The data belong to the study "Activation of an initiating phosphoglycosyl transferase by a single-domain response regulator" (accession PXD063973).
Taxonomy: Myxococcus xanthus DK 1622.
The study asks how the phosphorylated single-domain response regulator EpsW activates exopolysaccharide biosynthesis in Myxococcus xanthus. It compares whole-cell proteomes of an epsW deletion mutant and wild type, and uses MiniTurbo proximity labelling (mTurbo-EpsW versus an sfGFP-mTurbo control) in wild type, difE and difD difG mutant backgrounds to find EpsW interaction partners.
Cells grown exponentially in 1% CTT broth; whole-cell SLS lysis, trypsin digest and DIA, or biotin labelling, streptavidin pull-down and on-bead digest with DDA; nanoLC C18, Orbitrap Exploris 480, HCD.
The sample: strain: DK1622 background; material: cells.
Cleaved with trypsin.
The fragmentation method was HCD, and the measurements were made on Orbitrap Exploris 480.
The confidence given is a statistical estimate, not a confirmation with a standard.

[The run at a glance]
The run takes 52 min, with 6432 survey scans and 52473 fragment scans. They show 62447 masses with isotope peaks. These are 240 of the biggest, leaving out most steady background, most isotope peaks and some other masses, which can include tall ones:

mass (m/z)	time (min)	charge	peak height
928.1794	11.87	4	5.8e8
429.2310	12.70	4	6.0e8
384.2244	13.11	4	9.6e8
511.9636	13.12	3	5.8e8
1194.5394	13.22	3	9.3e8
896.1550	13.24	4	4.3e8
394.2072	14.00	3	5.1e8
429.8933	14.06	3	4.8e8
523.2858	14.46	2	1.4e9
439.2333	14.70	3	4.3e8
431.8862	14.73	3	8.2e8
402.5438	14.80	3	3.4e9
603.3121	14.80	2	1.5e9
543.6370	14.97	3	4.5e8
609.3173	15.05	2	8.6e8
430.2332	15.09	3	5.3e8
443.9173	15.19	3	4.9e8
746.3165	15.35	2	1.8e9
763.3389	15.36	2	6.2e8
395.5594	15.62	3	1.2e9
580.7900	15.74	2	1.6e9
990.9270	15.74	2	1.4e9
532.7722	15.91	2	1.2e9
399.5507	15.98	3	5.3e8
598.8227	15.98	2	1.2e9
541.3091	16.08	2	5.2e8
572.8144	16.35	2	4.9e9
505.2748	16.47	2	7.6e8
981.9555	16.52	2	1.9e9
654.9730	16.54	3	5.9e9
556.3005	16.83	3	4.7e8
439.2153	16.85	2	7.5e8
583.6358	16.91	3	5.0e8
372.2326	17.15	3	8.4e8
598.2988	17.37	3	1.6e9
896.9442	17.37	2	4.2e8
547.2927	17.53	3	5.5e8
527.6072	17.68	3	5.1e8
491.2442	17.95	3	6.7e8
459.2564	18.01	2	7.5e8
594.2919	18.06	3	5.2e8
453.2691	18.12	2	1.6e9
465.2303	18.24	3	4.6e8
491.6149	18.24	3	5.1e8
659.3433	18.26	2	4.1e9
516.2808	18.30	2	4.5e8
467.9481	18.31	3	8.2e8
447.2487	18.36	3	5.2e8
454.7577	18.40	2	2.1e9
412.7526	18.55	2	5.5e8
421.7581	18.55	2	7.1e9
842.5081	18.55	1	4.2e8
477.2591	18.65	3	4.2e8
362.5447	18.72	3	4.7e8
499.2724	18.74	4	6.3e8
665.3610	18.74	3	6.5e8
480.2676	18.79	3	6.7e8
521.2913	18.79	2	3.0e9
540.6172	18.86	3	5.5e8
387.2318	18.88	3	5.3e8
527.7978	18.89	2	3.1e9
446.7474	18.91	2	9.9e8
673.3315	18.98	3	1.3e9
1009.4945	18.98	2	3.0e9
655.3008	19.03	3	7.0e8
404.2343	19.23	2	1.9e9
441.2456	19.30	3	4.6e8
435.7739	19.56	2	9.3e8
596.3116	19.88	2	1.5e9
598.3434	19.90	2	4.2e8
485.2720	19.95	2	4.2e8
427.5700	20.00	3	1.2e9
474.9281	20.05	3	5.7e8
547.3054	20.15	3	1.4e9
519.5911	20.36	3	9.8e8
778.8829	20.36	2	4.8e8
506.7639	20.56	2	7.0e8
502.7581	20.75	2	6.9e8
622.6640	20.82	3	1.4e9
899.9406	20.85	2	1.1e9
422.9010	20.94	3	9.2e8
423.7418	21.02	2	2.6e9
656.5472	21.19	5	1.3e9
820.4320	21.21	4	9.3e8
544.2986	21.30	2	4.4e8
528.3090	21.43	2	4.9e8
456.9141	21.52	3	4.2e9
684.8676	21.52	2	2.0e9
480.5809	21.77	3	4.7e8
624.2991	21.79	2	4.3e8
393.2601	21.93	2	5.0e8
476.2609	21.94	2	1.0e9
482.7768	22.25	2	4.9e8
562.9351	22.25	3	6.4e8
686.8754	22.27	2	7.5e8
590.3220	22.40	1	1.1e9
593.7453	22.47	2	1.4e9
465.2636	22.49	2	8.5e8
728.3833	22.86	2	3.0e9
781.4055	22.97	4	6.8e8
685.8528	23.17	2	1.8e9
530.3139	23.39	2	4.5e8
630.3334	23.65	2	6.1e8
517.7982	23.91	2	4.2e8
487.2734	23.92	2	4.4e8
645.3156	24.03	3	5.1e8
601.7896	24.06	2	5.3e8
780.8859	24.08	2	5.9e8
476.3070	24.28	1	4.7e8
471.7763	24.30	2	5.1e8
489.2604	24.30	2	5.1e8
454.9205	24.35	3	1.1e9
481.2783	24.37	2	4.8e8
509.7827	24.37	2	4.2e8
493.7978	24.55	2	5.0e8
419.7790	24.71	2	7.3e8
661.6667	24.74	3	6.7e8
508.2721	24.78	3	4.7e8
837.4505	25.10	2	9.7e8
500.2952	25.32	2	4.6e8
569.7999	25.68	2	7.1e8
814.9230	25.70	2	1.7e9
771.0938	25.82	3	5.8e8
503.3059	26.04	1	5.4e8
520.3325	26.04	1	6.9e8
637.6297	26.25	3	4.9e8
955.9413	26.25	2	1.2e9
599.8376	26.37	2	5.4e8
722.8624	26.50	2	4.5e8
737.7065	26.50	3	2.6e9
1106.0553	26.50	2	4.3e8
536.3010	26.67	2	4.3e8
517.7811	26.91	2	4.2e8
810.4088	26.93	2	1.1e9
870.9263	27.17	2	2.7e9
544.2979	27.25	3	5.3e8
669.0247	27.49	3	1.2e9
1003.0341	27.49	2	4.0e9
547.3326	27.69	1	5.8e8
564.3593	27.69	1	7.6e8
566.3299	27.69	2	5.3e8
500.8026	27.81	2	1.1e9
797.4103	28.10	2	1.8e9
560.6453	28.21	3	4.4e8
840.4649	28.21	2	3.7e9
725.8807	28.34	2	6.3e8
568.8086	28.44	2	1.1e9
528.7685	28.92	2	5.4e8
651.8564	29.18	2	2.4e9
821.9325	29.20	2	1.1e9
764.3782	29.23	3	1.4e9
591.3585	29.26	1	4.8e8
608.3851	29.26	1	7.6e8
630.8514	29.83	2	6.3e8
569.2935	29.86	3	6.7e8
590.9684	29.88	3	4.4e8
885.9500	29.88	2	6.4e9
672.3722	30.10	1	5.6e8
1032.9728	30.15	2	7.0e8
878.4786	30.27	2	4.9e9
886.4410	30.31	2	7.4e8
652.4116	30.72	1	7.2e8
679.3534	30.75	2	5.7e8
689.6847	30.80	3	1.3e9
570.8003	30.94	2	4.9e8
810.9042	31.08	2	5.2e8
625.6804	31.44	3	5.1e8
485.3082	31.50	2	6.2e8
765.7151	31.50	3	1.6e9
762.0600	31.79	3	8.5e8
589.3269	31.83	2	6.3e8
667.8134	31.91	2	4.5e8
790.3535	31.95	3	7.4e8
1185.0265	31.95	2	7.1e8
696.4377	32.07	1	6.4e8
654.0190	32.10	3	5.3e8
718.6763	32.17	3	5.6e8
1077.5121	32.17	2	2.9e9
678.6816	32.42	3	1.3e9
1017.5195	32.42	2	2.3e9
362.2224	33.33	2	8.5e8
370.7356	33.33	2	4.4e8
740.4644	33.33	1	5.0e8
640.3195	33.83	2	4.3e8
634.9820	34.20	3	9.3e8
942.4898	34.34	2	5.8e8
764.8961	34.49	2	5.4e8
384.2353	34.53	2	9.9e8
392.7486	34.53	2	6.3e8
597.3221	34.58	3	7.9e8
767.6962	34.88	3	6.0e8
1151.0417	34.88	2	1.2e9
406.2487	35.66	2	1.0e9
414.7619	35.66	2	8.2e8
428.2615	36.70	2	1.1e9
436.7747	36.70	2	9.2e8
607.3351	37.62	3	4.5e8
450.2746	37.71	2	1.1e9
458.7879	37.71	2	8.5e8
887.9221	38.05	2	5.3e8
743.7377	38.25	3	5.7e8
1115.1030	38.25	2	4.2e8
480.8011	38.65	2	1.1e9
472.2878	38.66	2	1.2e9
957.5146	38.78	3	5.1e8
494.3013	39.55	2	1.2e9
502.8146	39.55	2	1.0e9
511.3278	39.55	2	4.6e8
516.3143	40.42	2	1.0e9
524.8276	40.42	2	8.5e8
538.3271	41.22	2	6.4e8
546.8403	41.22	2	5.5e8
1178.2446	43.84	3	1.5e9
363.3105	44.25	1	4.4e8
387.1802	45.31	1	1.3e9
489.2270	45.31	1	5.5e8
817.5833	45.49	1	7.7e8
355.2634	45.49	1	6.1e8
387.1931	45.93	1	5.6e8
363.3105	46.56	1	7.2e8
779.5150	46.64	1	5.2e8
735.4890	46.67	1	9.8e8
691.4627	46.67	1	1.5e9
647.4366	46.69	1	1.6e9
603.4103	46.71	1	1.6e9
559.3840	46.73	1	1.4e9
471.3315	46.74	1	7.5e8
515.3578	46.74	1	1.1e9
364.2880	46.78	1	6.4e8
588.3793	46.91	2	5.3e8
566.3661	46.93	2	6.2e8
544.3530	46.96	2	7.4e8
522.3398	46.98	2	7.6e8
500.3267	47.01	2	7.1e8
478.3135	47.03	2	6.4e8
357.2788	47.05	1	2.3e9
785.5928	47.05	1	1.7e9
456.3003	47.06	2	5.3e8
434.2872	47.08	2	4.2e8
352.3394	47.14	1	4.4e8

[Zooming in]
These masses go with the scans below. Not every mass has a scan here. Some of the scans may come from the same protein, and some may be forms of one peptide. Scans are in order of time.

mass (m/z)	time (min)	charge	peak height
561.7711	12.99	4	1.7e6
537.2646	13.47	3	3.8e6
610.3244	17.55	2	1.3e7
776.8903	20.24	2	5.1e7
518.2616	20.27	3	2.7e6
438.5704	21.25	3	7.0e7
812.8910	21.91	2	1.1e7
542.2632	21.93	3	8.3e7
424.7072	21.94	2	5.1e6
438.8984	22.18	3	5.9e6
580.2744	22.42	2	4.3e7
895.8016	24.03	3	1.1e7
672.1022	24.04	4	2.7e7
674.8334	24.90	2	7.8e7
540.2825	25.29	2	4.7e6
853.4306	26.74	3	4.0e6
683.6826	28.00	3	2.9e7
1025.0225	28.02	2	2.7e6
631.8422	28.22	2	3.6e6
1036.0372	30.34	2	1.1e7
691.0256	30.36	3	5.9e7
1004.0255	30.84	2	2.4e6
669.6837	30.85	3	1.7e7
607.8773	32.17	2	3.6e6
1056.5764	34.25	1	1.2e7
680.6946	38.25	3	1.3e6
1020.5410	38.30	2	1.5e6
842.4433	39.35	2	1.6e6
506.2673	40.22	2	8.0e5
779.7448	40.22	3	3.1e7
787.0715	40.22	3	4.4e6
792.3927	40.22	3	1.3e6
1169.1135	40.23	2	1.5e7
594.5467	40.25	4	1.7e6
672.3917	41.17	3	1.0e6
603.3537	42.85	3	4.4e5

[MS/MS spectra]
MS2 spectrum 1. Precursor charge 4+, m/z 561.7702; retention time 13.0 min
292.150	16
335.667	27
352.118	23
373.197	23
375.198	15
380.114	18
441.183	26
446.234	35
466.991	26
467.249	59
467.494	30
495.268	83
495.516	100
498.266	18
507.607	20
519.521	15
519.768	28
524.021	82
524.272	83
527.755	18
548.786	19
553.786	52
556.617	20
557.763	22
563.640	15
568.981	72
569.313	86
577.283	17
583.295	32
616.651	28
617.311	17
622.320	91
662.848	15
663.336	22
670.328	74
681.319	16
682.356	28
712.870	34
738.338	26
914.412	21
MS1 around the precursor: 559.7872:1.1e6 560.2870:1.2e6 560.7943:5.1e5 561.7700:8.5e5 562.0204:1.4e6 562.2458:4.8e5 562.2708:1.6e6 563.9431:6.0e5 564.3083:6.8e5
Candidate: C[Trioxidation]DLC[Carbamidomethyl]GKRPLVGNNVSHANNK
Match confidence: 0.85
Lower-ranked matches: other (confidence 0.15)
Annotation: 292.150 -> y5^2 | 335.667 -> y6^2 | 352.118 -> a3 | 375.198 -> y3 | 380.114 -> b3 | 441.183 -> b7^2 | 446.234 -> y4 | 466.991 -> y17^4 | 495.268 -> y18^4 | 495.516 -> y18^4 13C | 524.021 -> y19^4 | 524.272 -> y19^4 13C | 527.755 -> y10^2 | 568.981 -> y16^3 | 569.313 -> y16^3 13C | 577.283 -> y11^2 | 583.295 -> y5 | 622.320 -> y17^3 | 670.328 -> y6 | 681.319 -> b12^2 | 682.356 -> y13^2 | 738.338 -> b13^2

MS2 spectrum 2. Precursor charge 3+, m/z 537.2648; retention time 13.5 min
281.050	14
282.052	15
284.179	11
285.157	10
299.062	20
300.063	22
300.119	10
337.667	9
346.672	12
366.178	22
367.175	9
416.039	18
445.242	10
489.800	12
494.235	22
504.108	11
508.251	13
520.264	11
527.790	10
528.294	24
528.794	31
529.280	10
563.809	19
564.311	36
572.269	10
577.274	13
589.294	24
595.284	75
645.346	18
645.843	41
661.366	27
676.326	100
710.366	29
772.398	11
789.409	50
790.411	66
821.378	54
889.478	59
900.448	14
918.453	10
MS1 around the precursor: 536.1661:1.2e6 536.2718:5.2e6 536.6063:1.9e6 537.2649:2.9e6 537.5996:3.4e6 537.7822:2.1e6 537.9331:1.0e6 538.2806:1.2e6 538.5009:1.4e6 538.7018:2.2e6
Candidate: DLHQTPELSNQEAK
Match confidence: 0.99
Annotation: 337.667 -> b6-H2O^2 | 346.672 -> b6^2 | 366.178 -> b3 | 367.175 -> int. HQT | 494.235 -> b4 | 508.251 -> y9^2 | 572.269 -> y5-NH3 | 577.274 -> b5-H2O | 589.294 -> y5 | 595.284 -> b5 | 676.326 -> y6 | 789.409 -> y7 | 821.378 -> b7 | 900.448 -> y8-H2O | 918.453 -> y8

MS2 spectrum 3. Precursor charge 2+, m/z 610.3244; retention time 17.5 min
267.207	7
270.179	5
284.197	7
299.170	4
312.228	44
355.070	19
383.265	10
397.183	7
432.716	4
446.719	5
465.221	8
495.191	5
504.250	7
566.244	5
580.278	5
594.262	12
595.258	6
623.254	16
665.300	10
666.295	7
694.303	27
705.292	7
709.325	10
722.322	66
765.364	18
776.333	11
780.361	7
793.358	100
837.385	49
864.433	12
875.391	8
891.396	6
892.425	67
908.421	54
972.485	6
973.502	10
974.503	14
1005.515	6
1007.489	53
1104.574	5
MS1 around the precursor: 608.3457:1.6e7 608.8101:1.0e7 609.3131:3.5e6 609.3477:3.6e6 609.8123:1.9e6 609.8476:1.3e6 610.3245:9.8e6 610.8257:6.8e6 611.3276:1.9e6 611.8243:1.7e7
Candidate: VIVAGAENNHVP
Match confidence: 0.99
Annotation: 284.197 -> int. IVA | 299.170 -> int. VAGA | 312.228 -> b3 | 383.265 -> b4 | 465.221 -> int. NNHV | 495.191 -> int. ENNH | 504.250 -> y10^2 | 580.278 -> y5 | 709.325 -> y6 | 780.361 -> y7 | 837.385 -> y8 | 891.396 -> y9-NH3 | 908.421 -> y9 | 1005.515 -> b10 | 1007.489 -> y10 | 1104.574 -> b11

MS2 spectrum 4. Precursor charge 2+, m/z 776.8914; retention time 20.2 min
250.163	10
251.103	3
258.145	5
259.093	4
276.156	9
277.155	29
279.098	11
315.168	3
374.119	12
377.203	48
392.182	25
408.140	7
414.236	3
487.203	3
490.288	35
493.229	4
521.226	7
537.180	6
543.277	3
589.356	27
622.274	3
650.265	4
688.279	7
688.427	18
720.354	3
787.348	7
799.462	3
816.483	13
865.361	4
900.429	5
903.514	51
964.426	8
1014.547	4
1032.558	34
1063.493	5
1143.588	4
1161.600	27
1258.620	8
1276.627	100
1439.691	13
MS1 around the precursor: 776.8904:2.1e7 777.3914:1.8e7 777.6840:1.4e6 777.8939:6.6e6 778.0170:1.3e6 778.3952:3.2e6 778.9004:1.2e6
Candidate: LYDEESQVVITEK
Match confidence: 0.99
Annotation: 251.103 -> int. YD-CO | 258.145 -> y2-H2O | 259.093 -> int. EE | 276.156 -> y2 | 277.155 -> b2 | 279.098 -> int. YD | 315.168 -> int. SQV | 374.119 -> int. DEE | 377.203 -> y3 | 392.182 -> b3 | 408.140 -> int. YDE | 414.236 -> int. SQVV | 490.288 -> y4 | 493.229 -> a4 | 521.226 -> b4 | 537.180 -> int. YDEE | 589.356 -> y5 | 622.274 -> a5 | 650.265 -> b5 | 688.427 -> y6 | 720.354 -> y12^2 | 799.462 -> y7-NH3 | 816.483 -> y7 | 865.361 -> b7 | 903.514 -> y8 | 964.426 -> b8 | 1014.547 -> y9-H2O | 1032.558 -> y9 | 1063.493 -> b9 | 1143.588 -> y10-H2O | 1161.600 -> y10 | 1258.620 -> y11-H2O | 1276.627 -> y11 | 1439.691 -> y12

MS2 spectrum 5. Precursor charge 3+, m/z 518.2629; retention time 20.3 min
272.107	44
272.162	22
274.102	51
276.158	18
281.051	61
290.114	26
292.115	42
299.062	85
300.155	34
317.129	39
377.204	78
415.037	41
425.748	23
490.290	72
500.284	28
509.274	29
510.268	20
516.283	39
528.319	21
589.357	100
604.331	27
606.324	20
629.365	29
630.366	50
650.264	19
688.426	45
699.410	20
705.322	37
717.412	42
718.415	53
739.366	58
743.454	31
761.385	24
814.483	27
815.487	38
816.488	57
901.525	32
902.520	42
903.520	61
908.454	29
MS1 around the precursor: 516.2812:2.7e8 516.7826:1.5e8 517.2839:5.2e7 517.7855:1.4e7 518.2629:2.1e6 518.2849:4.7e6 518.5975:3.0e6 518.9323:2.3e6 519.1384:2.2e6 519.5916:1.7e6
Same neutral mass as scan 4, in a different charge state and at about the same time. Recurring here: scan 4's b5, y2, y3, y4, y5, y6, y7 and y8.
Candidate: LYDEESQVVITEK
Match confidence: 0.99
Annotation: 276.158 -> y2 | 377.204 -> y3 | 490.290 -> y4 | 589.357 -> y5 | 650.264 -> b5 | 688.426 -> y6 | 816.488 -> y7 | 903.520 -> y8

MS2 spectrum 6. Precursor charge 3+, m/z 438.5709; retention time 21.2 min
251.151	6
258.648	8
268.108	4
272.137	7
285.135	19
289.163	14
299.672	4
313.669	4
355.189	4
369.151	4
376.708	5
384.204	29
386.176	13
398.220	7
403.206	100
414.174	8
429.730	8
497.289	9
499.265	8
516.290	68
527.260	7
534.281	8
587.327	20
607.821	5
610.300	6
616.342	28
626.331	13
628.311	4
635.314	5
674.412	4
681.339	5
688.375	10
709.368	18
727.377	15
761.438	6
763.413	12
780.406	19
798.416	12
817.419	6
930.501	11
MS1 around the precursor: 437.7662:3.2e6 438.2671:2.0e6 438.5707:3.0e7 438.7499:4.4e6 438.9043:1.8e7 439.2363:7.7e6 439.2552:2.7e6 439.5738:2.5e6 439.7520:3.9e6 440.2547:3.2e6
Candidate: VFHIETALNNR
Match confidence: 0.99
Annotation: 251.151 -> int. HI | 258.648 -> y4^2 | 272.137 -> y2-NH3 | 285.135 -> int. FH | 289.163 -> y2 | 313.669 -> b5^2 | 355.189 -> b6-H2O^2 | 384.204 -> b3 | 386.176 -> y3-NH3 | 398.220 -> int. FHI | 403.206 -> y3 | 497.289 -> b4 | 499.265 -> y4-NH3 | 516.290 -> y4 | 527.260 -> int. FHIE | 534.281 -> y9^2 | 587.327 -> y5 | 607.821 -> y10^2 | 626.331 -> b5 | 688.375 -> y6 | 709.368 -> b6-H2O | 727.377 -> b6 | 780.406 -> b7-H2O | 798.416 -> b7 | 817.419 -> y7 | 930.501 -> y8

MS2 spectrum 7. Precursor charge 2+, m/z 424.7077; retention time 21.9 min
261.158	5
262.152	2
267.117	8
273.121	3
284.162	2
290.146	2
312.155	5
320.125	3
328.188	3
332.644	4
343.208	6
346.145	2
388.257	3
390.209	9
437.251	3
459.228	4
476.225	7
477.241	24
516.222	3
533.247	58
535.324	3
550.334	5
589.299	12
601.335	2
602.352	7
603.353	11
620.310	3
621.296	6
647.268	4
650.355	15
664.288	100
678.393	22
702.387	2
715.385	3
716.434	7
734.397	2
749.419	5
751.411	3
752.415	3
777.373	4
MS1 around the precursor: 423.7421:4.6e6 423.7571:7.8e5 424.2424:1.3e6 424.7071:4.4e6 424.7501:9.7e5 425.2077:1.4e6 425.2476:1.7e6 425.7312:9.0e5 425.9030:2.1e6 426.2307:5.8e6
Candidate: ALMGWDR
Match confidence: 0.99
Annotation: 273.121 -> y2-NH3 | 290.146 -> y2 | 332.644 -> y5^2 | 476.225 -> y3 | 516.222 -> y4-NH3 | 533.247 -> y4 | 664.288 -> y5 | 777.373 -> y6

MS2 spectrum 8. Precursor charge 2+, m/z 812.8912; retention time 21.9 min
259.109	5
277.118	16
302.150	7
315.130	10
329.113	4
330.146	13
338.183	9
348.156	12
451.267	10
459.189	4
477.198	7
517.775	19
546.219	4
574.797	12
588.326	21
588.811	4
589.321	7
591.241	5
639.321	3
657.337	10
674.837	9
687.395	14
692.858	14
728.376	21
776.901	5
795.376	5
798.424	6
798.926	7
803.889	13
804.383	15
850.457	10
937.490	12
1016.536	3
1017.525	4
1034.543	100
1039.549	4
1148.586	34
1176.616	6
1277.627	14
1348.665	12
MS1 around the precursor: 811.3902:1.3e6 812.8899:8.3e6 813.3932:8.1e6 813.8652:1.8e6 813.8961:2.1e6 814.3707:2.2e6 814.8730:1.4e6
Candidate: EFAENPSYVHLYR
Match confidence: 0.99
Annotation: 259.109 -> b2-H2O | 277.118 -> b2 | 315.130 -> int. AEN | 330.146 -> b3-H2O | 338.183 -> y2 | 348.156 -> b3 | 451.267 -> y3 | 459.189 -> b4-H2O | 477.198 -> b4 | 517.775 -> y8^2 | 574.797 -> y9^2 | 588.326 -> y4 | 591.241 -> b5 | 639.321 -> y10^2 | 674.837 -> y11^2 | 687.395 -> y5 | 803.889 -> precursor-H2O^2 | 804.383 -> precursor-NH3^2 | 850.457 -> y6 | 937.490 -> y7 | 1016.536 -> y8-H2O | 1017.525 -> y8-NH3 | 1034.543 -> y8 | 1148.586 -> y9 | 1277.627 -> y10 | 1348.665 -> y11

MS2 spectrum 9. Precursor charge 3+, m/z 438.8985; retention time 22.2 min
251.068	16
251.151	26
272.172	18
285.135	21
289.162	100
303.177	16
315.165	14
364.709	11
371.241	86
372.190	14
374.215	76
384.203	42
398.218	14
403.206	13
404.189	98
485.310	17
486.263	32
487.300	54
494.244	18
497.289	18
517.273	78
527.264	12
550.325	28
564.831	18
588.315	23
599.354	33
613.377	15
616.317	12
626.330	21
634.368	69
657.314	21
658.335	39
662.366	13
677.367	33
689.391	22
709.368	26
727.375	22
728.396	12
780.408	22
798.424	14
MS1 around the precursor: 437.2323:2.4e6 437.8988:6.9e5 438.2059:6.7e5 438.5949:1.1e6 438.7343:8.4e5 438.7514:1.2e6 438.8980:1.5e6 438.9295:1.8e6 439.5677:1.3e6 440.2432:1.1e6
Relative to scan 6, the neutral mass is about 0.98 Da heavier. Shared peaks include scan 6's b3, b4, b5, b6 and y2. Shifted by that mass: that scan's y3 to 404.189, y4 to 517.273, y5 to 588.315.
Candidate: VFHIETALN[Deamidated]NR
Match confidence: 0.95
Annotation: 289.162 -> y2 | 384.203 -> b3 | 398.218 -> int. FHI | 404.189 -> y3 | 497.289 -> b4 | 517.273 -> y4 | 527.264 -> int. FHIE | 588.315 -> y5 | 626.330 -> b5 | 709.368 -> b6-H2O | 727.375 -> b6 | 780.408 -> b7-H2O

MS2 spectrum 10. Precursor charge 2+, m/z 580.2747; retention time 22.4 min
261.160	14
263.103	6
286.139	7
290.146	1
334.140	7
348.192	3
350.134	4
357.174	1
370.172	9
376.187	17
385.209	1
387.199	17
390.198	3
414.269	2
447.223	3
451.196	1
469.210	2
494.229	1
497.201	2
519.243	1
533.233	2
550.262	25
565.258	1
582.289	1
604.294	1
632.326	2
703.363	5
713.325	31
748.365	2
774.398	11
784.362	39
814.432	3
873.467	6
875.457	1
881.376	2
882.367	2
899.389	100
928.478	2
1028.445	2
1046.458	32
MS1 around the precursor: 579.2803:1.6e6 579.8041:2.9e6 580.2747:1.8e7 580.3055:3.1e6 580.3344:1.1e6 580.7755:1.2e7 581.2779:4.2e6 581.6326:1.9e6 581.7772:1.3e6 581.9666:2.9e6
Candidate: IFDAYYPDR
Match confidence: 0.99
Annotation: 261.160 -> b2 | 263.103 -> int. FD | 290.146 -> y2 | 334.140 -> int. FDA | 348.192 -> a3 | 350.134 -> int. DAY | 370.172 -> y3-NH3 | 376.187 -> b3 | 387.199 -> y3 | 447.223 -> b4 | 497.201 -> int. FDAY | 533.233 -> y4-NH3 | 550.262 -> y4 | 713.325 -> y5 | 784.362 -> y6 | 881.376 -> y7-H2O | 882.367 -> y7-NH3 | 899.389 -> y7 | 1028.445 -> y8-H2O | 1046.458 -> y8
Likely interfering peptide: ADVVAALEGGEK/2 at m/z 579.80, with 286.139 -> b3 | 385.209 -> b4 | 390.198 -> y4 | 519.243 -> y5 | 632.326 -> y6 | 703.363 -> y7 | 774.398 -> y8 | 873.467 -> y9

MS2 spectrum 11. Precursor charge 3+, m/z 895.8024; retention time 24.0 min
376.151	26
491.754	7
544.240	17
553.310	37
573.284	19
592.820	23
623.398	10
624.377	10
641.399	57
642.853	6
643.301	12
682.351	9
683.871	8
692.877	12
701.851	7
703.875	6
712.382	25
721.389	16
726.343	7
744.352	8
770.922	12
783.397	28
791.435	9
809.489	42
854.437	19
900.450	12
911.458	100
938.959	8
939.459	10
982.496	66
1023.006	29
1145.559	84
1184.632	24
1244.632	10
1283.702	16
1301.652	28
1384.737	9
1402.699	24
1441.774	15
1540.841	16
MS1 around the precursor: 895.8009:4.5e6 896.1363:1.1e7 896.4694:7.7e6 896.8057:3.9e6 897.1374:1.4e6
Candidate: KVLNSVPAPYDVTGVYAGATEPTHAK
Match confidence: 0.99
Annotation: 376.151 -> int. PYD | 491.754 -> y10^2 | 544.240 -> int. PAPYD | 553.310 -> y5 | 573.284 -> y11^2 | 592.820 -> b11^2 | 624.377 -> b6-NH3 | 641.399 -> b6 | 682.351 -> y6 | 683.871 -> b13-H2O^2 | 692.877 -> b13^2 | 701.851 -> y14^2 | 712.382 -> b14-H2O^2 | 721.389 -> b14^2 | 770.922 -> b15^2 | 783.397 -> y7 | 809.489 -> b8 | 854.437 -> y8 | 911.458 -> y9 | 938.959 -> y18^2 | 939.459 -> y18^2 13C | 982.496 -> y10 | 1023.006 -> y20^2 | 1145.559 -> y11 | 1184.632 -> b11 | 1244.632 -> y12 | 1283.702 -> b12 | 1301.652 -> y13 | 1384.737 -> b13 | 1402.699 -> y14 | 1441.774 -> b14 | 1540.841 -> b15

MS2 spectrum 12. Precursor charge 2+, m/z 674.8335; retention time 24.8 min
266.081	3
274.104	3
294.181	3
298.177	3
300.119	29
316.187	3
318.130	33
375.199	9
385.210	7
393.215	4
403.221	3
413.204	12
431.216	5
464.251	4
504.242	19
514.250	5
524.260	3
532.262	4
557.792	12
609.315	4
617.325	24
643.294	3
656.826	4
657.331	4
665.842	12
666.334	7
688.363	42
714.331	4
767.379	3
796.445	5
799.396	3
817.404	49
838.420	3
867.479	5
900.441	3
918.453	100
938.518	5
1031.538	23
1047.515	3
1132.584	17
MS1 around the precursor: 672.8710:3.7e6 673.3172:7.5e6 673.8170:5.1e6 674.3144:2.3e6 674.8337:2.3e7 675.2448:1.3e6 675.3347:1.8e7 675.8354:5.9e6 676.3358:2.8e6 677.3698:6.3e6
Candidate: TDTLTEAIEEAR
Match confidence: 0.99
Annotation: 298.177 -> int. TLT-H2O | 300.119 -> b3-H2O | 316.187 -> int. TLT | 318.130 -> b3 | 375.199 -> y3 | 403.221 -> a4 | 413.204 -> b4-H2O | 431.216 -> b4 | 504.242 -> y4 | 514.250 -> b5-H2O | 532.262 -> b5 | 557.792 -> y10-H2O^2 | 617.325 -> y5 | 643.294 -> b6-H2O | 688.363 -> y6 | 714.331 -> b7-H2O | 799.396 -> y7-H2O | 817.404 -> y7 | 900.441 -> y8-H2O | 918.453 -> y8 | 1031.538 -> y9 | 1132.584 -> y10

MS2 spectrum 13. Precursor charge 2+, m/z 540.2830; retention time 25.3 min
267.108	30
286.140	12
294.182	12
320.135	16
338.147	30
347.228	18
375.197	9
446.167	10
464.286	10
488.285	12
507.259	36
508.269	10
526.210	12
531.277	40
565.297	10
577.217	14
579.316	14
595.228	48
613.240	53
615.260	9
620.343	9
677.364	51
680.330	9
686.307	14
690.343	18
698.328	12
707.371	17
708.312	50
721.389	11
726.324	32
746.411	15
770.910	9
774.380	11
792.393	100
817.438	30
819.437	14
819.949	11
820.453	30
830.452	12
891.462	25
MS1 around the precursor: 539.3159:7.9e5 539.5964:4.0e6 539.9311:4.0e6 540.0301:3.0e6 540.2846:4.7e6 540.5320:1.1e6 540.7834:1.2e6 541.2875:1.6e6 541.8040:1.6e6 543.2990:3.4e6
Candidate: QMLQDGLFK
Match confidence: 0.95
Annotation: 294.182 -> y2 | 464.286 -> y4 | 531.277 -> precursor-H2O^2 | 579.316 -> y5 | 690.343 -> y6-NH3 | 707.371 -> y6 | 820.453 -> y7

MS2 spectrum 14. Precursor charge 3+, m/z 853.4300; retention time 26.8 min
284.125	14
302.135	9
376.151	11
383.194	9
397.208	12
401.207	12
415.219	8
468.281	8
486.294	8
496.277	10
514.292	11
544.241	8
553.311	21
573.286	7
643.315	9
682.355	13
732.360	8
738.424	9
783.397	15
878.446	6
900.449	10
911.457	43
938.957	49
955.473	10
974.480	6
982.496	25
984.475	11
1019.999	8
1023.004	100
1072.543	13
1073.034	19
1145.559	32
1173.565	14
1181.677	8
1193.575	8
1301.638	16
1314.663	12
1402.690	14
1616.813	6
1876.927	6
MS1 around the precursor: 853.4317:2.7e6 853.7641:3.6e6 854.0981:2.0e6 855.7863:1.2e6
Compared with scan 11, the neutral mass is about 127.12 Da lighter. Shared peaks include scan 11's y9, y10, y11, y11^2, y13, y14, y18^2 and y20^2. Moved by the same mass: scan 11's b6 to 514.292 (b5 here), b14 to 1314.663 (b13 here).
Candidate: VLN[Deamidated]SVPAPYDVTGVYAGATEPTHAK
Match confidence: 0.95
Annotation: 284.125 -> int. N[Deamidated]SV-H2O | 302.135 -> int. N[Deamidated]SV | 376.151 -> int. PYD | 383.194 -> y7-H2O^2 | 397.208 -> b4-H2O | 415.219 -> b4 | 486.294 -> a5 | 496.277 -> b5-H2O | 514.292 -> b5 | 544.241 -> int. PAPYD | 553.311 -> y5 | 573.286 -> y11^2 | 682.355 -> y6 | 783.397 -> y7 | 911.457 -> y9 | 938.957 -> y18^2 | 974.480 -> y19^2 | 982.496 -> y10 | 1023.004 -> y20^2 | 1072.543 -> y21^2 | 1145.559 -> y11 | 1173.565 -> y23^2 | 1301.638 -> y13 | 1314.663 -> b13 | 1402.690 -> y14 | 1616.813 -> y16 | 1876.927 -> b19

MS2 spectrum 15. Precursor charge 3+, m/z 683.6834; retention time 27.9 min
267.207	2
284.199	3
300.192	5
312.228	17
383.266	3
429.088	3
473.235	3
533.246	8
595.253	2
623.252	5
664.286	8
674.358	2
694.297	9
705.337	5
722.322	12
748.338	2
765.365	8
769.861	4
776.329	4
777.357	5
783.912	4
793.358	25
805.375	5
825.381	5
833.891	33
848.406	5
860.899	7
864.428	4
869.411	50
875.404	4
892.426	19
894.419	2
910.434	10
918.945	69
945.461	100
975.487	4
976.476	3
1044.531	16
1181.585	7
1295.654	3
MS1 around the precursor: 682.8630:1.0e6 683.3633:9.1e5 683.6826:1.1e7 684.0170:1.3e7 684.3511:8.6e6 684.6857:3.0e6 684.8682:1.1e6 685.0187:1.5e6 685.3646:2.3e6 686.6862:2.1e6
Relative to scan 3, the neutral mass is about 829.39 Da heavier. Recurring here: that scan's b3 and b4. Shifted by that mass, divided by the ion's charge: that scan's y10^2 to 918.945 (y17^2 here).
Candidate: VIVAGAENNHVPALMGWDR
Match confidence: 0.99
Annotation: 284.199 -> int. IVA | 312.228 -> b3 | 383.266 -> b4 | 473.235 -> y8^2 | 533.246 -> y4 | 664.286 -> y5 | 705.337 -> y12^2 | 769.861 -> y13^2 | 805.375 -> y14^2 | 825.381 -> y15-NH3^2 | 833.891 -> y15^2 | 848.406 -> y7 | 860.899 -> y16-NH3^2 | 869.411 -> y16^2 | 910.434 -> y17-NH3^2 | 918.945 -> y17^2 | 945.461 -> y8 | 975.487 -> y18^2 | 1044.531 -> y9 | 1181.585 -> y10

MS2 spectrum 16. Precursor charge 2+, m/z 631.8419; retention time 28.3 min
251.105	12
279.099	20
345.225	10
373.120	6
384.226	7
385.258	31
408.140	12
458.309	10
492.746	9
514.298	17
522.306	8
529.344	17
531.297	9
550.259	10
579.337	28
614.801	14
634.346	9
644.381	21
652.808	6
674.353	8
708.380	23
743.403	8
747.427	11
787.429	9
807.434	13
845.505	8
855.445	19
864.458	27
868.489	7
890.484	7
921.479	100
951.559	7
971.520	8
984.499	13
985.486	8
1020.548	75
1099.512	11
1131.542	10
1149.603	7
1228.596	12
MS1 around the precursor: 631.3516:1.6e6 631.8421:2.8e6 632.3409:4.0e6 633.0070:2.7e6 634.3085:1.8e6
Candidate: LEVGGYDALLGR
Match confidence: 0.99
Annotation: 251.105 -> int. YD-CO | 279.099 -> int. YD | 345.225 -> y3 | 458.309 -> y4 | 529.344 -> y5 | 807.434 -> y7 | 864.458 -> y8 | 921.479 -> y9 | 1020.548 -> y10

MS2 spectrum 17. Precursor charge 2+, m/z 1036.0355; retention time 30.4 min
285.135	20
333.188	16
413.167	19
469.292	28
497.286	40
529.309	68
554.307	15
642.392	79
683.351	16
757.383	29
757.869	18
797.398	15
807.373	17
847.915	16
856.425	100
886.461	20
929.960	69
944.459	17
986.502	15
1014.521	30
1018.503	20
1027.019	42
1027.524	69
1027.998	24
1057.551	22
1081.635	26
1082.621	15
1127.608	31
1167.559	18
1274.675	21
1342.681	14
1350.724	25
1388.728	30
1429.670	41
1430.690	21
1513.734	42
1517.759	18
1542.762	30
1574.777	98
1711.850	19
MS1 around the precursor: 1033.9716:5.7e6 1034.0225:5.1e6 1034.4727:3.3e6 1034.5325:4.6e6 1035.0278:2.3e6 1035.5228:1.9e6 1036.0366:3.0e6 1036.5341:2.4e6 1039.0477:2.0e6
Candidate: VLFHGENFLQEDLPVGTR
Match confidence: 0.99
Annotation: 285.135 -> int. FH | 333.188 -> y3 | 469.292 -> a4 | 497.286 -> b4 | 529.309 -> y5 | 554.307 -> b5 | 642.392 -> y6 | 683.351 -> b6 | 797.398 -> b7 | 847.915 -> y15-NH3^2 | 856.425 -> y15^2 | 886.461 -> y8 | 929.960 -> y16^2 | 944.459 -> b8 | 986.502 -> y17^2 | 1014.521 -> y9 | 1027.019 -> precursor-H2O^2 | 1027.524 -> precursor-NH3^2 | 1057.551 -> b9 | 1127.608 -> y10 | 1274.675 -> y11 | 1388.728 -> y12 | 1429.670 -> b12 | 1517.759 -> y13 | 1542.762 -> b13 | 1574.777 -> y14 | 1711.850 -> y15

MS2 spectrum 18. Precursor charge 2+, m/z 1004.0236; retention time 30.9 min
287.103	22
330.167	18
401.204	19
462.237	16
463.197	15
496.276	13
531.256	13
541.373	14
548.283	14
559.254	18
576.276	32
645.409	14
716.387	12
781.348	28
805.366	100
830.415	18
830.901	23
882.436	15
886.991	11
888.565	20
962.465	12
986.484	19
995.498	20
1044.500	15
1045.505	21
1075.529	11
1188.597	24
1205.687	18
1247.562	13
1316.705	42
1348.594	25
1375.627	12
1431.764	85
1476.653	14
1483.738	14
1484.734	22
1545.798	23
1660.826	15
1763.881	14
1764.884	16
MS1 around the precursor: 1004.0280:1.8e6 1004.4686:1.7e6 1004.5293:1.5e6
Candidate: YAINNPEGMEPLHALLKP
Match confidence: 0.90
Annotation: 462.237 -> b4 | 541.373 -> y5 | 548.283 -> a5 | 559.254 -> b5-NH3 | 576.276 -> b5 | 645.409 -> int. PLHALL | 716.387 -> y13^2 | 830.415 -> y15^2 | 882.436 -> b16^2 | 888.565 -> y8 | 995.498 -> precursor-NH3^2 | 1205.687 -> y11 | 1316.705 -> y12-H2O | 1431.764 -> y13 | 1545.798 -> y14 | 1763.881 -> b16 | 1764.884 -> b16 13C

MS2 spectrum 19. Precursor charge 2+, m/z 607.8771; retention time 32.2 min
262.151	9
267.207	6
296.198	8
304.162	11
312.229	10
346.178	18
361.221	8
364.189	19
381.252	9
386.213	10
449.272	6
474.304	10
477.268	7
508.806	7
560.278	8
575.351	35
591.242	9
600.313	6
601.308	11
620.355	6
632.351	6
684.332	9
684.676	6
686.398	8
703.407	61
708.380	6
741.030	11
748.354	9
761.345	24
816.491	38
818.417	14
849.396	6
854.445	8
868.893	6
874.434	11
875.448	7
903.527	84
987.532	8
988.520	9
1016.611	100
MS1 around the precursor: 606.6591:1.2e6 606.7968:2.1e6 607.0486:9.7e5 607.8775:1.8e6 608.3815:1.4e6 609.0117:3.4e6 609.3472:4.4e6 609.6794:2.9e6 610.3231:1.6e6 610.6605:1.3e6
Candidate: VVLSLQTLVSR
Match confidence: 0.99
Annotation: 262.151 -> y2 | 312.229 -> b3 | 361.221 -> y3 | 381.252 -> b4-H2O | 474.304 -> y4 | 508.806 -> y9^2 | 575.351 -> y5 | 703.407 -> y6 | 816.491 -> y7 | 903.527 -> y8 | 1016.611 -> y9

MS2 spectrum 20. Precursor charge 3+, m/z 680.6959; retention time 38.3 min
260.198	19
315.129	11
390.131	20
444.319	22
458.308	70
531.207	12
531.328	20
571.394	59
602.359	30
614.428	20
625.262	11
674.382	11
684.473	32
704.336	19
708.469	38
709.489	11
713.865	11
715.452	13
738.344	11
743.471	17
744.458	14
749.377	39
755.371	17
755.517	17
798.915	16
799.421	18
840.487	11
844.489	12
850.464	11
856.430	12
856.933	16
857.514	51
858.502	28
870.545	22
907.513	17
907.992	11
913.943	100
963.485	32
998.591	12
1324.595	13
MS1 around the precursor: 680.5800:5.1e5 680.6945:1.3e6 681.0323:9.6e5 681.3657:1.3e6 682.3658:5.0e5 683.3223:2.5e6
Candidate: GDGGQNLIGTEQDALLGLIR
Match confidence: 0.90
Annotation: 315.129 -> int. QDA | 458.308 -> y4 | 571.394 -> y5 | 625.262 -> b7-NH3 | 684.473 -> y6 | 738.344 -> b8-NH3 | 755.371 -> b8 | 755.517 -> y7 | 870.545 -> y8 | 998.591 -> y9

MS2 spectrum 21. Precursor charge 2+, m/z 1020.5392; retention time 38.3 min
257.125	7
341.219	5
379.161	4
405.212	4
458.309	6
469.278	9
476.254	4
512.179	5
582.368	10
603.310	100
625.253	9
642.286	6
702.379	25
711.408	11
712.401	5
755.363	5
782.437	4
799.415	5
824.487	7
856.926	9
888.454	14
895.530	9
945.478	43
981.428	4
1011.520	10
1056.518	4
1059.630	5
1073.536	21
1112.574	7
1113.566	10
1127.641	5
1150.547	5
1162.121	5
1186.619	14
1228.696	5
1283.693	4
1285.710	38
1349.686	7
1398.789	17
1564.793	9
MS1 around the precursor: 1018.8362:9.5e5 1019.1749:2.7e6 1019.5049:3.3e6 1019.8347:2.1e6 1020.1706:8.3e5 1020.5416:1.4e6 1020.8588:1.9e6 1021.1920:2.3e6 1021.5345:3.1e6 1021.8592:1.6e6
Candidate: GDGGQNLIGTEQDALLGLIR
Match confidence: 0.90
Annotation: 341.219 -> int. NLI | 458.309 -> y4 | 469.278 -> int. QNLI | 512.179 -> b6-NH3 | 625.253 -> b7-NH3 | 642.286 -> b7 | 755.363 -> b8 | 1011.520 -> precursor-H2O^2 | 1127.641 -> y10 | 1228.696 -> y11 | 1285.710 -> y12 | 1398.789 -> y13

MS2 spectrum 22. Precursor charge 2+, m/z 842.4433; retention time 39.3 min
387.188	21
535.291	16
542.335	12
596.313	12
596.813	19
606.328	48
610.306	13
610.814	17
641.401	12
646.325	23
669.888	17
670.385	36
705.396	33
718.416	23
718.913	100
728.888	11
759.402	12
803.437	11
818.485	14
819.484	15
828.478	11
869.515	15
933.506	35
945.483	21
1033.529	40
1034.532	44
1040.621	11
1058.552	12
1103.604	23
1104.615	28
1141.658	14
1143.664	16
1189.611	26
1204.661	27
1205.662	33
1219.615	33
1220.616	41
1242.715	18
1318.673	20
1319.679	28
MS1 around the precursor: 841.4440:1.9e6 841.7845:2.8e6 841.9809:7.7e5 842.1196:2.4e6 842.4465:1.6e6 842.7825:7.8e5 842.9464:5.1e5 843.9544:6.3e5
Candidate: AGVPAVMLWLGSTEPR
Match confidence: 0.90
Annotation: 646.325 -> y6 | 728.888 -> y13^2 | 759.402 -> y7 | 945.483 -> y8 | 1189.611 -> y10
Likely interfering peptide: LQVEHPVTEWVTGLDLVAM[Oxidation]QIK/3 at m/z 841.45, with 535.291 -> y4 | 606.328 -> y5 | 705.396 -> y6 | 818.485 -> y7 | 933.506 -> y8 | 1204.661 -> y11 | 1219.615 -> b10

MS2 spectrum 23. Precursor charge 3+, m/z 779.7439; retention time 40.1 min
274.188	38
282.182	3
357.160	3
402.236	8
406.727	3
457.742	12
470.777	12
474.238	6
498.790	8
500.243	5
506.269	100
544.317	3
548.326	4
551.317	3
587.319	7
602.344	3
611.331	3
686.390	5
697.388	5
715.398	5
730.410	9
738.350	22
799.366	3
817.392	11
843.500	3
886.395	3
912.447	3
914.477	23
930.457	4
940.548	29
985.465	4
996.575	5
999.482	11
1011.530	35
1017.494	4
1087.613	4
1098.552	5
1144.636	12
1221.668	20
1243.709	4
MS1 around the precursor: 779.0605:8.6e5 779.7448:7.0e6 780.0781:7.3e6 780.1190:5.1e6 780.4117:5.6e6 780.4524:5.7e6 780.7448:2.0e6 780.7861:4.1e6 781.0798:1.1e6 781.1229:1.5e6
Candidate: LTC[Carbamidomethyl]VIDDISVPLPPMVTPDVR
Match confidence: 0.99
Annotation: 274.188 -> y2 | 357.160 -> b3-H2O | 457.742 -> y8^2 | 474.238 -> b4 | 506.269 -> y9^2 | 587.319 -> b5 | 611.331 -> y11^2 | 686.390 -> y6 | 799.366 -> b7-H2O | 912.447 -> b8-H2O | 914.477 -> y8 | 930.457 -> b8 | 999.482 -> b9-H2O | 1011.530 -> y9 | 1017.494 -> b9 | 1098.552 -> b10-H2O | 1221.668 -> y11
Likely interfering peptide: VLAGSSTVPIAVVGFPLGASLPSAK/3 at m/z 780.12, with 402.236 -> y4 | 715.398 -> b8 | 730.410 -> y8 | 843.500 -> y9 | 940.548 -> y10 | 996.575 -> b11 | 1087.613 -> y11 | 1144.636 -> y12 | 1243.709 -> y13

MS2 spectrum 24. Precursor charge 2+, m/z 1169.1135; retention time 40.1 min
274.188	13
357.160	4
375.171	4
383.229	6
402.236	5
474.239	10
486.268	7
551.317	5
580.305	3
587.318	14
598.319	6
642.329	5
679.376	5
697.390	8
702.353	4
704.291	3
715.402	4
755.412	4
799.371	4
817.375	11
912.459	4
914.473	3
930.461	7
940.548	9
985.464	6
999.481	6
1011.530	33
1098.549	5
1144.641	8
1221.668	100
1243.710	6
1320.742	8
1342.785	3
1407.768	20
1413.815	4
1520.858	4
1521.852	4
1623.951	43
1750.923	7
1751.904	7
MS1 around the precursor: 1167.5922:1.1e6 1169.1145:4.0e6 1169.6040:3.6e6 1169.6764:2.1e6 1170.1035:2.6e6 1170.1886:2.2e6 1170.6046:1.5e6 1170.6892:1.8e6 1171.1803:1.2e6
Same neutral mass as scan 23, in a different charge state and at about the same time. Shared peaks include that scan's b4, b5, b8, y2, y8, y9 and y11.
Candidate: LTC[Carbamidomethyl]VIDDISVPLPPMVTPDVR
Match confidence: 0.99
Annotation: 274.188 -> y2 | 357.160 -> b3-H2O | 375.171 -> b3 | 474.239 -> b4 | 486.268 -> y4 | 587.318 -> b5 | 702.353 -> b6 | 799.371 -> b7-H2O | 817.375 -> b7 | 912.459 -> b8-H2O | 914.473 -> y8 | 930.461 -> b8 | 999.481 -> b9-H2O | 1011.530 -> y9 | 1098.549 -> b10-H2O | 1221.668 -> y11 | 1320.742 -> y12 | 1407.768 -> y13 | 1520.858 -> y14 | 1521.852 -> y14 13C | 1750.923 -> b16
Likely interfering peptide: VLAGSSTVPIAVVGFPLGASLPSAK/2 at m/z 1169.67, with 402.236 -> y4 | 715.402 -> b8 | 940.548 -> y10 | 1144.641 -> y12 | 1243.710 -> y13 | 1413.815 -> y15 | 1623.951 -> y17

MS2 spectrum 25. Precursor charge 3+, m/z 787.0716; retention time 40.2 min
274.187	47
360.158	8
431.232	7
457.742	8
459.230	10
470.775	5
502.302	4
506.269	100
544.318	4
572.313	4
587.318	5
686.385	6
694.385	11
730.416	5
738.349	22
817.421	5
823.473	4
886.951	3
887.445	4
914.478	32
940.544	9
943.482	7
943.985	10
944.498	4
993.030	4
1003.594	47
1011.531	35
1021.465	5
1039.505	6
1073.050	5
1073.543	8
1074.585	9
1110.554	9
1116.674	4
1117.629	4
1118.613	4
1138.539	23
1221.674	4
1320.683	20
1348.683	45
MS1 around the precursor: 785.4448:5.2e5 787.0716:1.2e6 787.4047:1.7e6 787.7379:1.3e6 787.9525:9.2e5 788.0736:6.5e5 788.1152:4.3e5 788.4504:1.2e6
Against scan 24, the neutral mass is about 21.98 Da heavier. Shared peaks include scan 24's b5, y2, y8, y9 and y11.
Candidate: LTC[Carbamidomethyl]VIDDISVPLPPMVTPDVR and a sodium ion in place of a proton (+21.982 Da), position not fixed by the fragments
Match confidence: 0.90
Annotation: 274.187 -> y2 | 457.742 -> y8^2 | 506.269 -> y9^2 | 587.318 -> b5 | 686.385 -> y6 | 817.421 -> y7 | 886.951 -> y16^2 | 887.445 -> y16^2 13C | 914.478 -> y8 | 943.482 -> y17^2 | 943.985 -> y17^2 13C | 993.030 -> y18^2 | 1011.531 -> y9 | 1021.465 -> b9-H2O | 1073.050 -> y19^2 | 1073.543 -> y19^2 13C | 1110.554 -> a10 | 1138.539 -> b10 | 1221.674 -> y11 | 1320.683 -> a12 | 1348.683 -> b12

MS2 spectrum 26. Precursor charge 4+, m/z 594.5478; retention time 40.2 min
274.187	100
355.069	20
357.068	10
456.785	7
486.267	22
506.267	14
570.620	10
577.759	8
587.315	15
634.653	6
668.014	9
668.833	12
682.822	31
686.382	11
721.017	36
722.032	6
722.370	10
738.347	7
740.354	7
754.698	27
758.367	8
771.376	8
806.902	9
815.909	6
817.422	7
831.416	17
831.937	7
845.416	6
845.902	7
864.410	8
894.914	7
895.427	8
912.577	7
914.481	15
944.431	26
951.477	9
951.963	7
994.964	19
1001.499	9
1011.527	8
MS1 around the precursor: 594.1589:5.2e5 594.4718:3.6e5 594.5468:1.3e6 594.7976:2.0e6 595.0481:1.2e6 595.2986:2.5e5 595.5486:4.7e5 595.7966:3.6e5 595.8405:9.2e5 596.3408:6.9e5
Candidate: LTC[Carbamidomethyl]VIDDISVPLPPMVTPDVR with a calcium ion in place of two protons (+37.947 Da) (unlocalised)
Match confidence: 0.40
Lower-ranked matches: other (confidence 0.60)
Annotation: 274.187 -> y2 | 486.267 -> y4 | 506.267 -> y9^2 | 587.315 -> b5 | 686.382 -> y6 | 817.422 -> y7 | 914.481 -> y8 | 951.477 -> y17^2 | 1011.527 -> y9

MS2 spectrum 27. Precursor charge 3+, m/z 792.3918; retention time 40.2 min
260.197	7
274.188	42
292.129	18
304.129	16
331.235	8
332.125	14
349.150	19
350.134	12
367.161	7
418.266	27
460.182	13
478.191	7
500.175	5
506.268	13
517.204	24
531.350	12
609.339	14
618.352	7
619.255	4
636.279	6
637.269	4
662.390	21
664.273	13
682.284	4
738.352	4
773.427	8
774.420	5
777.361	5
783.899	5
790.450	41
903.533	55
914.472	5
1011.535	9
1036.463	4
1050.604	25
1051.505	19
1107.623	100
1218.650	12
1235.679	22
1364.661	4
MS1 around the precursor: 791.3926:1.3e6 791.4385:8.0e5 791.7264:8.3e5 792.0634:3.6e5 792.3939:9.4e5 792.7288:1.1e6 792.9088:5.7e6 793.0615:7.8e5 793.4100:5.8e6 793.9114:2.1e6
Candidate: unknown

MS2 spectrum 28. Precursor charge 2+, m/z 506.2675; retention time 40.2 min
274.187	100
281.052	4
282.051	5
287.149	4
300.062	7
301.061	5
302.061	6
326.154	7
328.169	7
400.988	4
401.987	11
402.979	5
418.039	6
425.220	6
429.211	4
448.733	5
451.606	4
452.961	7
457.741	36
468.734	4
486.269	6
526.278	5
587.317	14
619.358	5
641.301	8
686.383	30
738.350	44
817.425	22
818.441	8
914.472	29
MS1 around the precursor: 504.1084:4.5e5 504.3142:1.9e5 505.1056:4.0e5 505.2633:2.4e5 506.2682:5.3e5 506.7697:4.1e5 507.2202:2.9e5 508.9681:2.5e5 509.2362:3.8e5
Relative to scan 23, this peptide measures about 1325.69 Da lighter. The two peak together, so the shorter may have broken off the longer in the ion source. Shared peaks include that scan's y2, y6, y8 and y8^2.
Candidate: PPMVTPDVR
Match confidence: 0.99
Annotation: 274.187 -> y2 | 326.154 -> b3 | 328.169 -> int. PMV | 425.220 -> b4 | 448.733 -> y8-H2O^2 | 457.741 -> y8^2 | 486.269 -> y4 | 587.317 -> y5 | 641.301 -> int. PMVTPD | 686.383 -> y6 | 738.350 -> b7 | 817.425 -> y7 | 914.472 -> y8

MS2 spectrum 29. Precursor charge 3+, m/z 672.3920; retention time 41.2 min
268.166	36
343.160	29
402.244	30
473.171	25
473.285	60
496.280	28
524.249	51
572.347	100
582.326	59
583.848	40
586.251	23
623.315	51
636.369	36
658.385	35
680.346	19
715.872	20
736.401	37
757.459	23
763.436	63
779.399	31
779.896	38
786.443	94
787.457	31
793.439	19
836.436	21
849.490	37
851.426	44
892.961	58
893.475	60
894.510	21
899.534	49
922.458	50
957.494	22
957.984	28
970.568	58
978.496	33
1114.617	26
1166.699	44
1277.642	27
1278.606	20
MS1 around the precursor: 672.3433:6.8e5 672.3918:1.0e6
Candidate: AAAPTGIPGLPVALDVVALNR
Match confidence: 0.90
Annotation: 268.166 -> int. GIP | 402.244 -> y3 | 473.285 -> y4 | 496.280 -> int. PVALD | 572.347 -> y5 | 582.326 -> b7 | 583.848 -> y11^2 | 736.401 -> b9 | 786.443 -> y7 | 849.490 -> b10 | 899.534 -> y8 | 970.568 -> y9 | 1166.699 -> y11

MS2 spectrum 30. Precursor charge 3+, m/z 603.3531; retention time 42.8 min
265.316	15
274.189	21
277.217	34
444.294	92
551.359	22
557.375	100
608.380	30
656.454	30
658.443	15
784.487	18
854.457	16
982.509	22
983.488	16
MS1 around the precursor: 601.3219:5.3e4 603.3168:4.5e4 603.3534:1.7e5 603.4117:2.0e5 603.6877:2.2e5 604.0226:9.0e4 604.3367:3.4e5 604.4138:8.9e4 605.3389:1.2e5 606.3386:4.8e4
Candidate: AVPVVLAAGMDQVLGIVR
Match confidence: 0.60
Lower-ranked matches: other (confidence 0.40)
Annotation: 274.189 -> y2 | 444.294 -> y4 | 551.359 -> int. PVVLAA | 557.375 -> y5 | 656.454 -> y6

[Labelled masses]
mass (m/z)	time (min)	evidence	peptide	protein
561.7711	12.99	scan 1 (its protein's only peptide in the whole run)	C[Trioxidation]DLC[Carbamidomethyl]GKRPLVGNNVSHANNK	rpmB (rests on one peptide)
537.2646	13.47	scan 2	DLHQTPELSNQEAK	M20 (Carboxypeptidase Ss1) subfamily protein (Q1D272)
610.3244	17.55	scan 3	VIVAGAENNHVP	LarA-like N-terminal domain-containing protein (Q1DC42)
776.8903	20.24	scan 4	LYDEESQVVITEK	LarA-like N-terminal domain-containing protein (Q1DC42)
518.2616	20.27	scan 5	LYDEESQVVITEK	LarA-like N-terminal domain-containing protein (Q1DC42)
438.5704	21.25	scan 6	VFHIETALNNR	LarA-like N-terminal domain-containing protein (Q1DC42)
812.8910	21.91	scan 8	EFAENPSYVHLYR	LarA-like N-terminal domain-containing protein (Q1DC42)
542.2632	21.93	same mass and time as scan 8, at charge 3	EFAENPSYVHLYR	LarA-like N-terminal domain-containing protein (Q1DC42)
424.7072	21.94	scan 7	ALMGWDR	LarA-like N-terminal domain-containing protein (Q1DC42)
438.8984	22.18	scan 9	VFHIETALN[Deamidated]NR	LarA-like N-terminal domain-containing protein (Q1DC42)
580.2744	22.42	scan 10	IFDAYYPDR	LarA-like N-terminal domain-containing protein (Q1DC42)
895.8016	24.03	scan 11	KVLNSVPAPYDVTGVYAGATEPTHAK	LarA-like N-terminal domain-containing protein (Q1DC42)
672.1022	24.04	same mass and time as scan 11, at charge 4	KVLNSVPAPYDVTGVYAGATEPTHAK	LarA-like N-terminal domain-containing protein (Q1DC42)
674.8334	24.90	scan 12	TDTLTEAIEEAR	LarA-like N-terminal domain-containing protein (Q1DC42)
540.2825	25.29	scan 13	QMLQDGLFK	M20 (Carboxypeptidase Ss1) subfamily protein (Q1D272)
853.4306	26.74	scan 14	VLN[Deamidated]SVPAPYDVTGVYAGATEPTHAK	LarA-like N-terminal domain-containing protein (Q1DC42)
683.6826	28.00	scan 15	VIVAGAENNHVPALMGWDR	LarA-like N-terminal domain-containing protein (Q1DC42)
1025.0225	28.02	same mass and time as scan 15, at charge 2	VIVAGAENNHVPALMGWDR	LarA-like N-terminal domain-containing protein (Q1DC42)
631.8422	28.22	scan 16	LEVGGYDALLGR	PIG-L family deacetylase (Q1CZ50)
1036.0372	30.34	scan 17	VLFHGENFLQEDLPVGTR	LarA-like N-terminal domain-containing protein (Q1DC42)
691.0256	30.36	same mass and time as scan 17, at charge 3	VLFHGENFLQEDLPVGTR	LarA-like N-terminal domain-containing protein (Q1DC42)
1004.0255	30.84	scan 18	YAINNPEGMEPLHALLKP	LarA-like N-terminal domain-containing protein (Q1DC42)
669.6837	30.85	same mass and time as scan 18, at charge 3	YAINNPEGMEPLHALLKP	LarA-like N-terminal domain-containing protein (Q1DC42)
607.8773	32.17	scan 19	VVLSLQTLVSR	M20 (Carboxypeptidase Ss1) subfamily protein (Q1D272)
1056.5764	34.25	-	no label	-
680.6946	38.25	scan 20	GDGGQNLIGTEQDALLGLIR	PIG-L family deacetylase (Q1CZ50)
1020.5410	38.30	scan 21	GDGGQNLIGTEQDALLGLIR	PIG-L family deacetylase (Q1CZ50)
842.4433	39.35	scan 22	AGVPAVMLWLGSTEPR	M20 (Carboxypeptidase Ss1) subfamily protein (Q1D272)
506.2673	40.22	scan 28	PPMVTPDVR	LarA-like N-terminal domain-containing protein (Q1DC42)
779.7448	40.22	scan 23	LTC[Carbamidomethyl]VIDDISVPLPPMVTPDVR	LarA-like N-terminal domain-containing protein (Q1DC42)
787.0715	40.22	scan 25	LTC[Carbamidomethyl]VIDDISVPLPPMVTPDVR and a sodium ion in place of a proton (+21.982 Da), position not fixed by the fragments	LarA-like N-terminal domain-containing protein (Q1DC42)
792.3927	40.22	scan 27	no label	-
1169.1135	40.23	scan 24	LTC[Carbamidomethyl]VIDDISVPLPPMVTPDVR	LarA-like N-terminal domain-containing protein (Q1DC42)
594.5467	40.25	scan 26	LTC[Carbamidomethyl]VIDDISVPLPPMVTPDVR with a calcium ion in place of two protons (+37.947 Da); the site is not settled (only a guess)	LarA-like N-terminal domain-containing protein (Q1DC42), if the peptide is right
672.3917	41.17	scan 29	AAAPTGIPGLPVALDVVALNR	PIG-L family deacetylase (Q1CZ50)
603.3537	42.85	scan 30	AVPVVLAAGMDQVLGIVR (uncertain)	PIG-L family deacetylase (Q1CZ50), if the peptide is right

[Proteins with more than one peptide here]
- Scans 2, 13, 19 and 22: 4 peptides of M20 (Carboxypeptidase Ss1) subfamily protein (MXAN_5097, Q1D272). These scans cover residues 46-59, 178-186, 248-258 and 376-391 of its 437 residues.
- Scans 3, 4, 5, 6, 7, 8, 9, 10, 11, 12, 14, 15, 17, 18, 23, 24, 25 and 28: 14 peptides of LarA-like N-terminal domain-containing protein (MXAN_1529, Q1DC42). These scans cover residues 10-22, 28-45, 65-82, 86-106, 150-158, 261-271, 312-337, 444-456 and 483-513 of its 536 residues. Scan 26 may belong here too.
- Scans 16, 20, 21 and 29: 3 peptides of PIG-L family deacetylase (MXAN_6192, Q1CZ50). These scans cover residues 101-120, 247-258 and 381-401 of its 848 residues. Scan 30 may belong here too.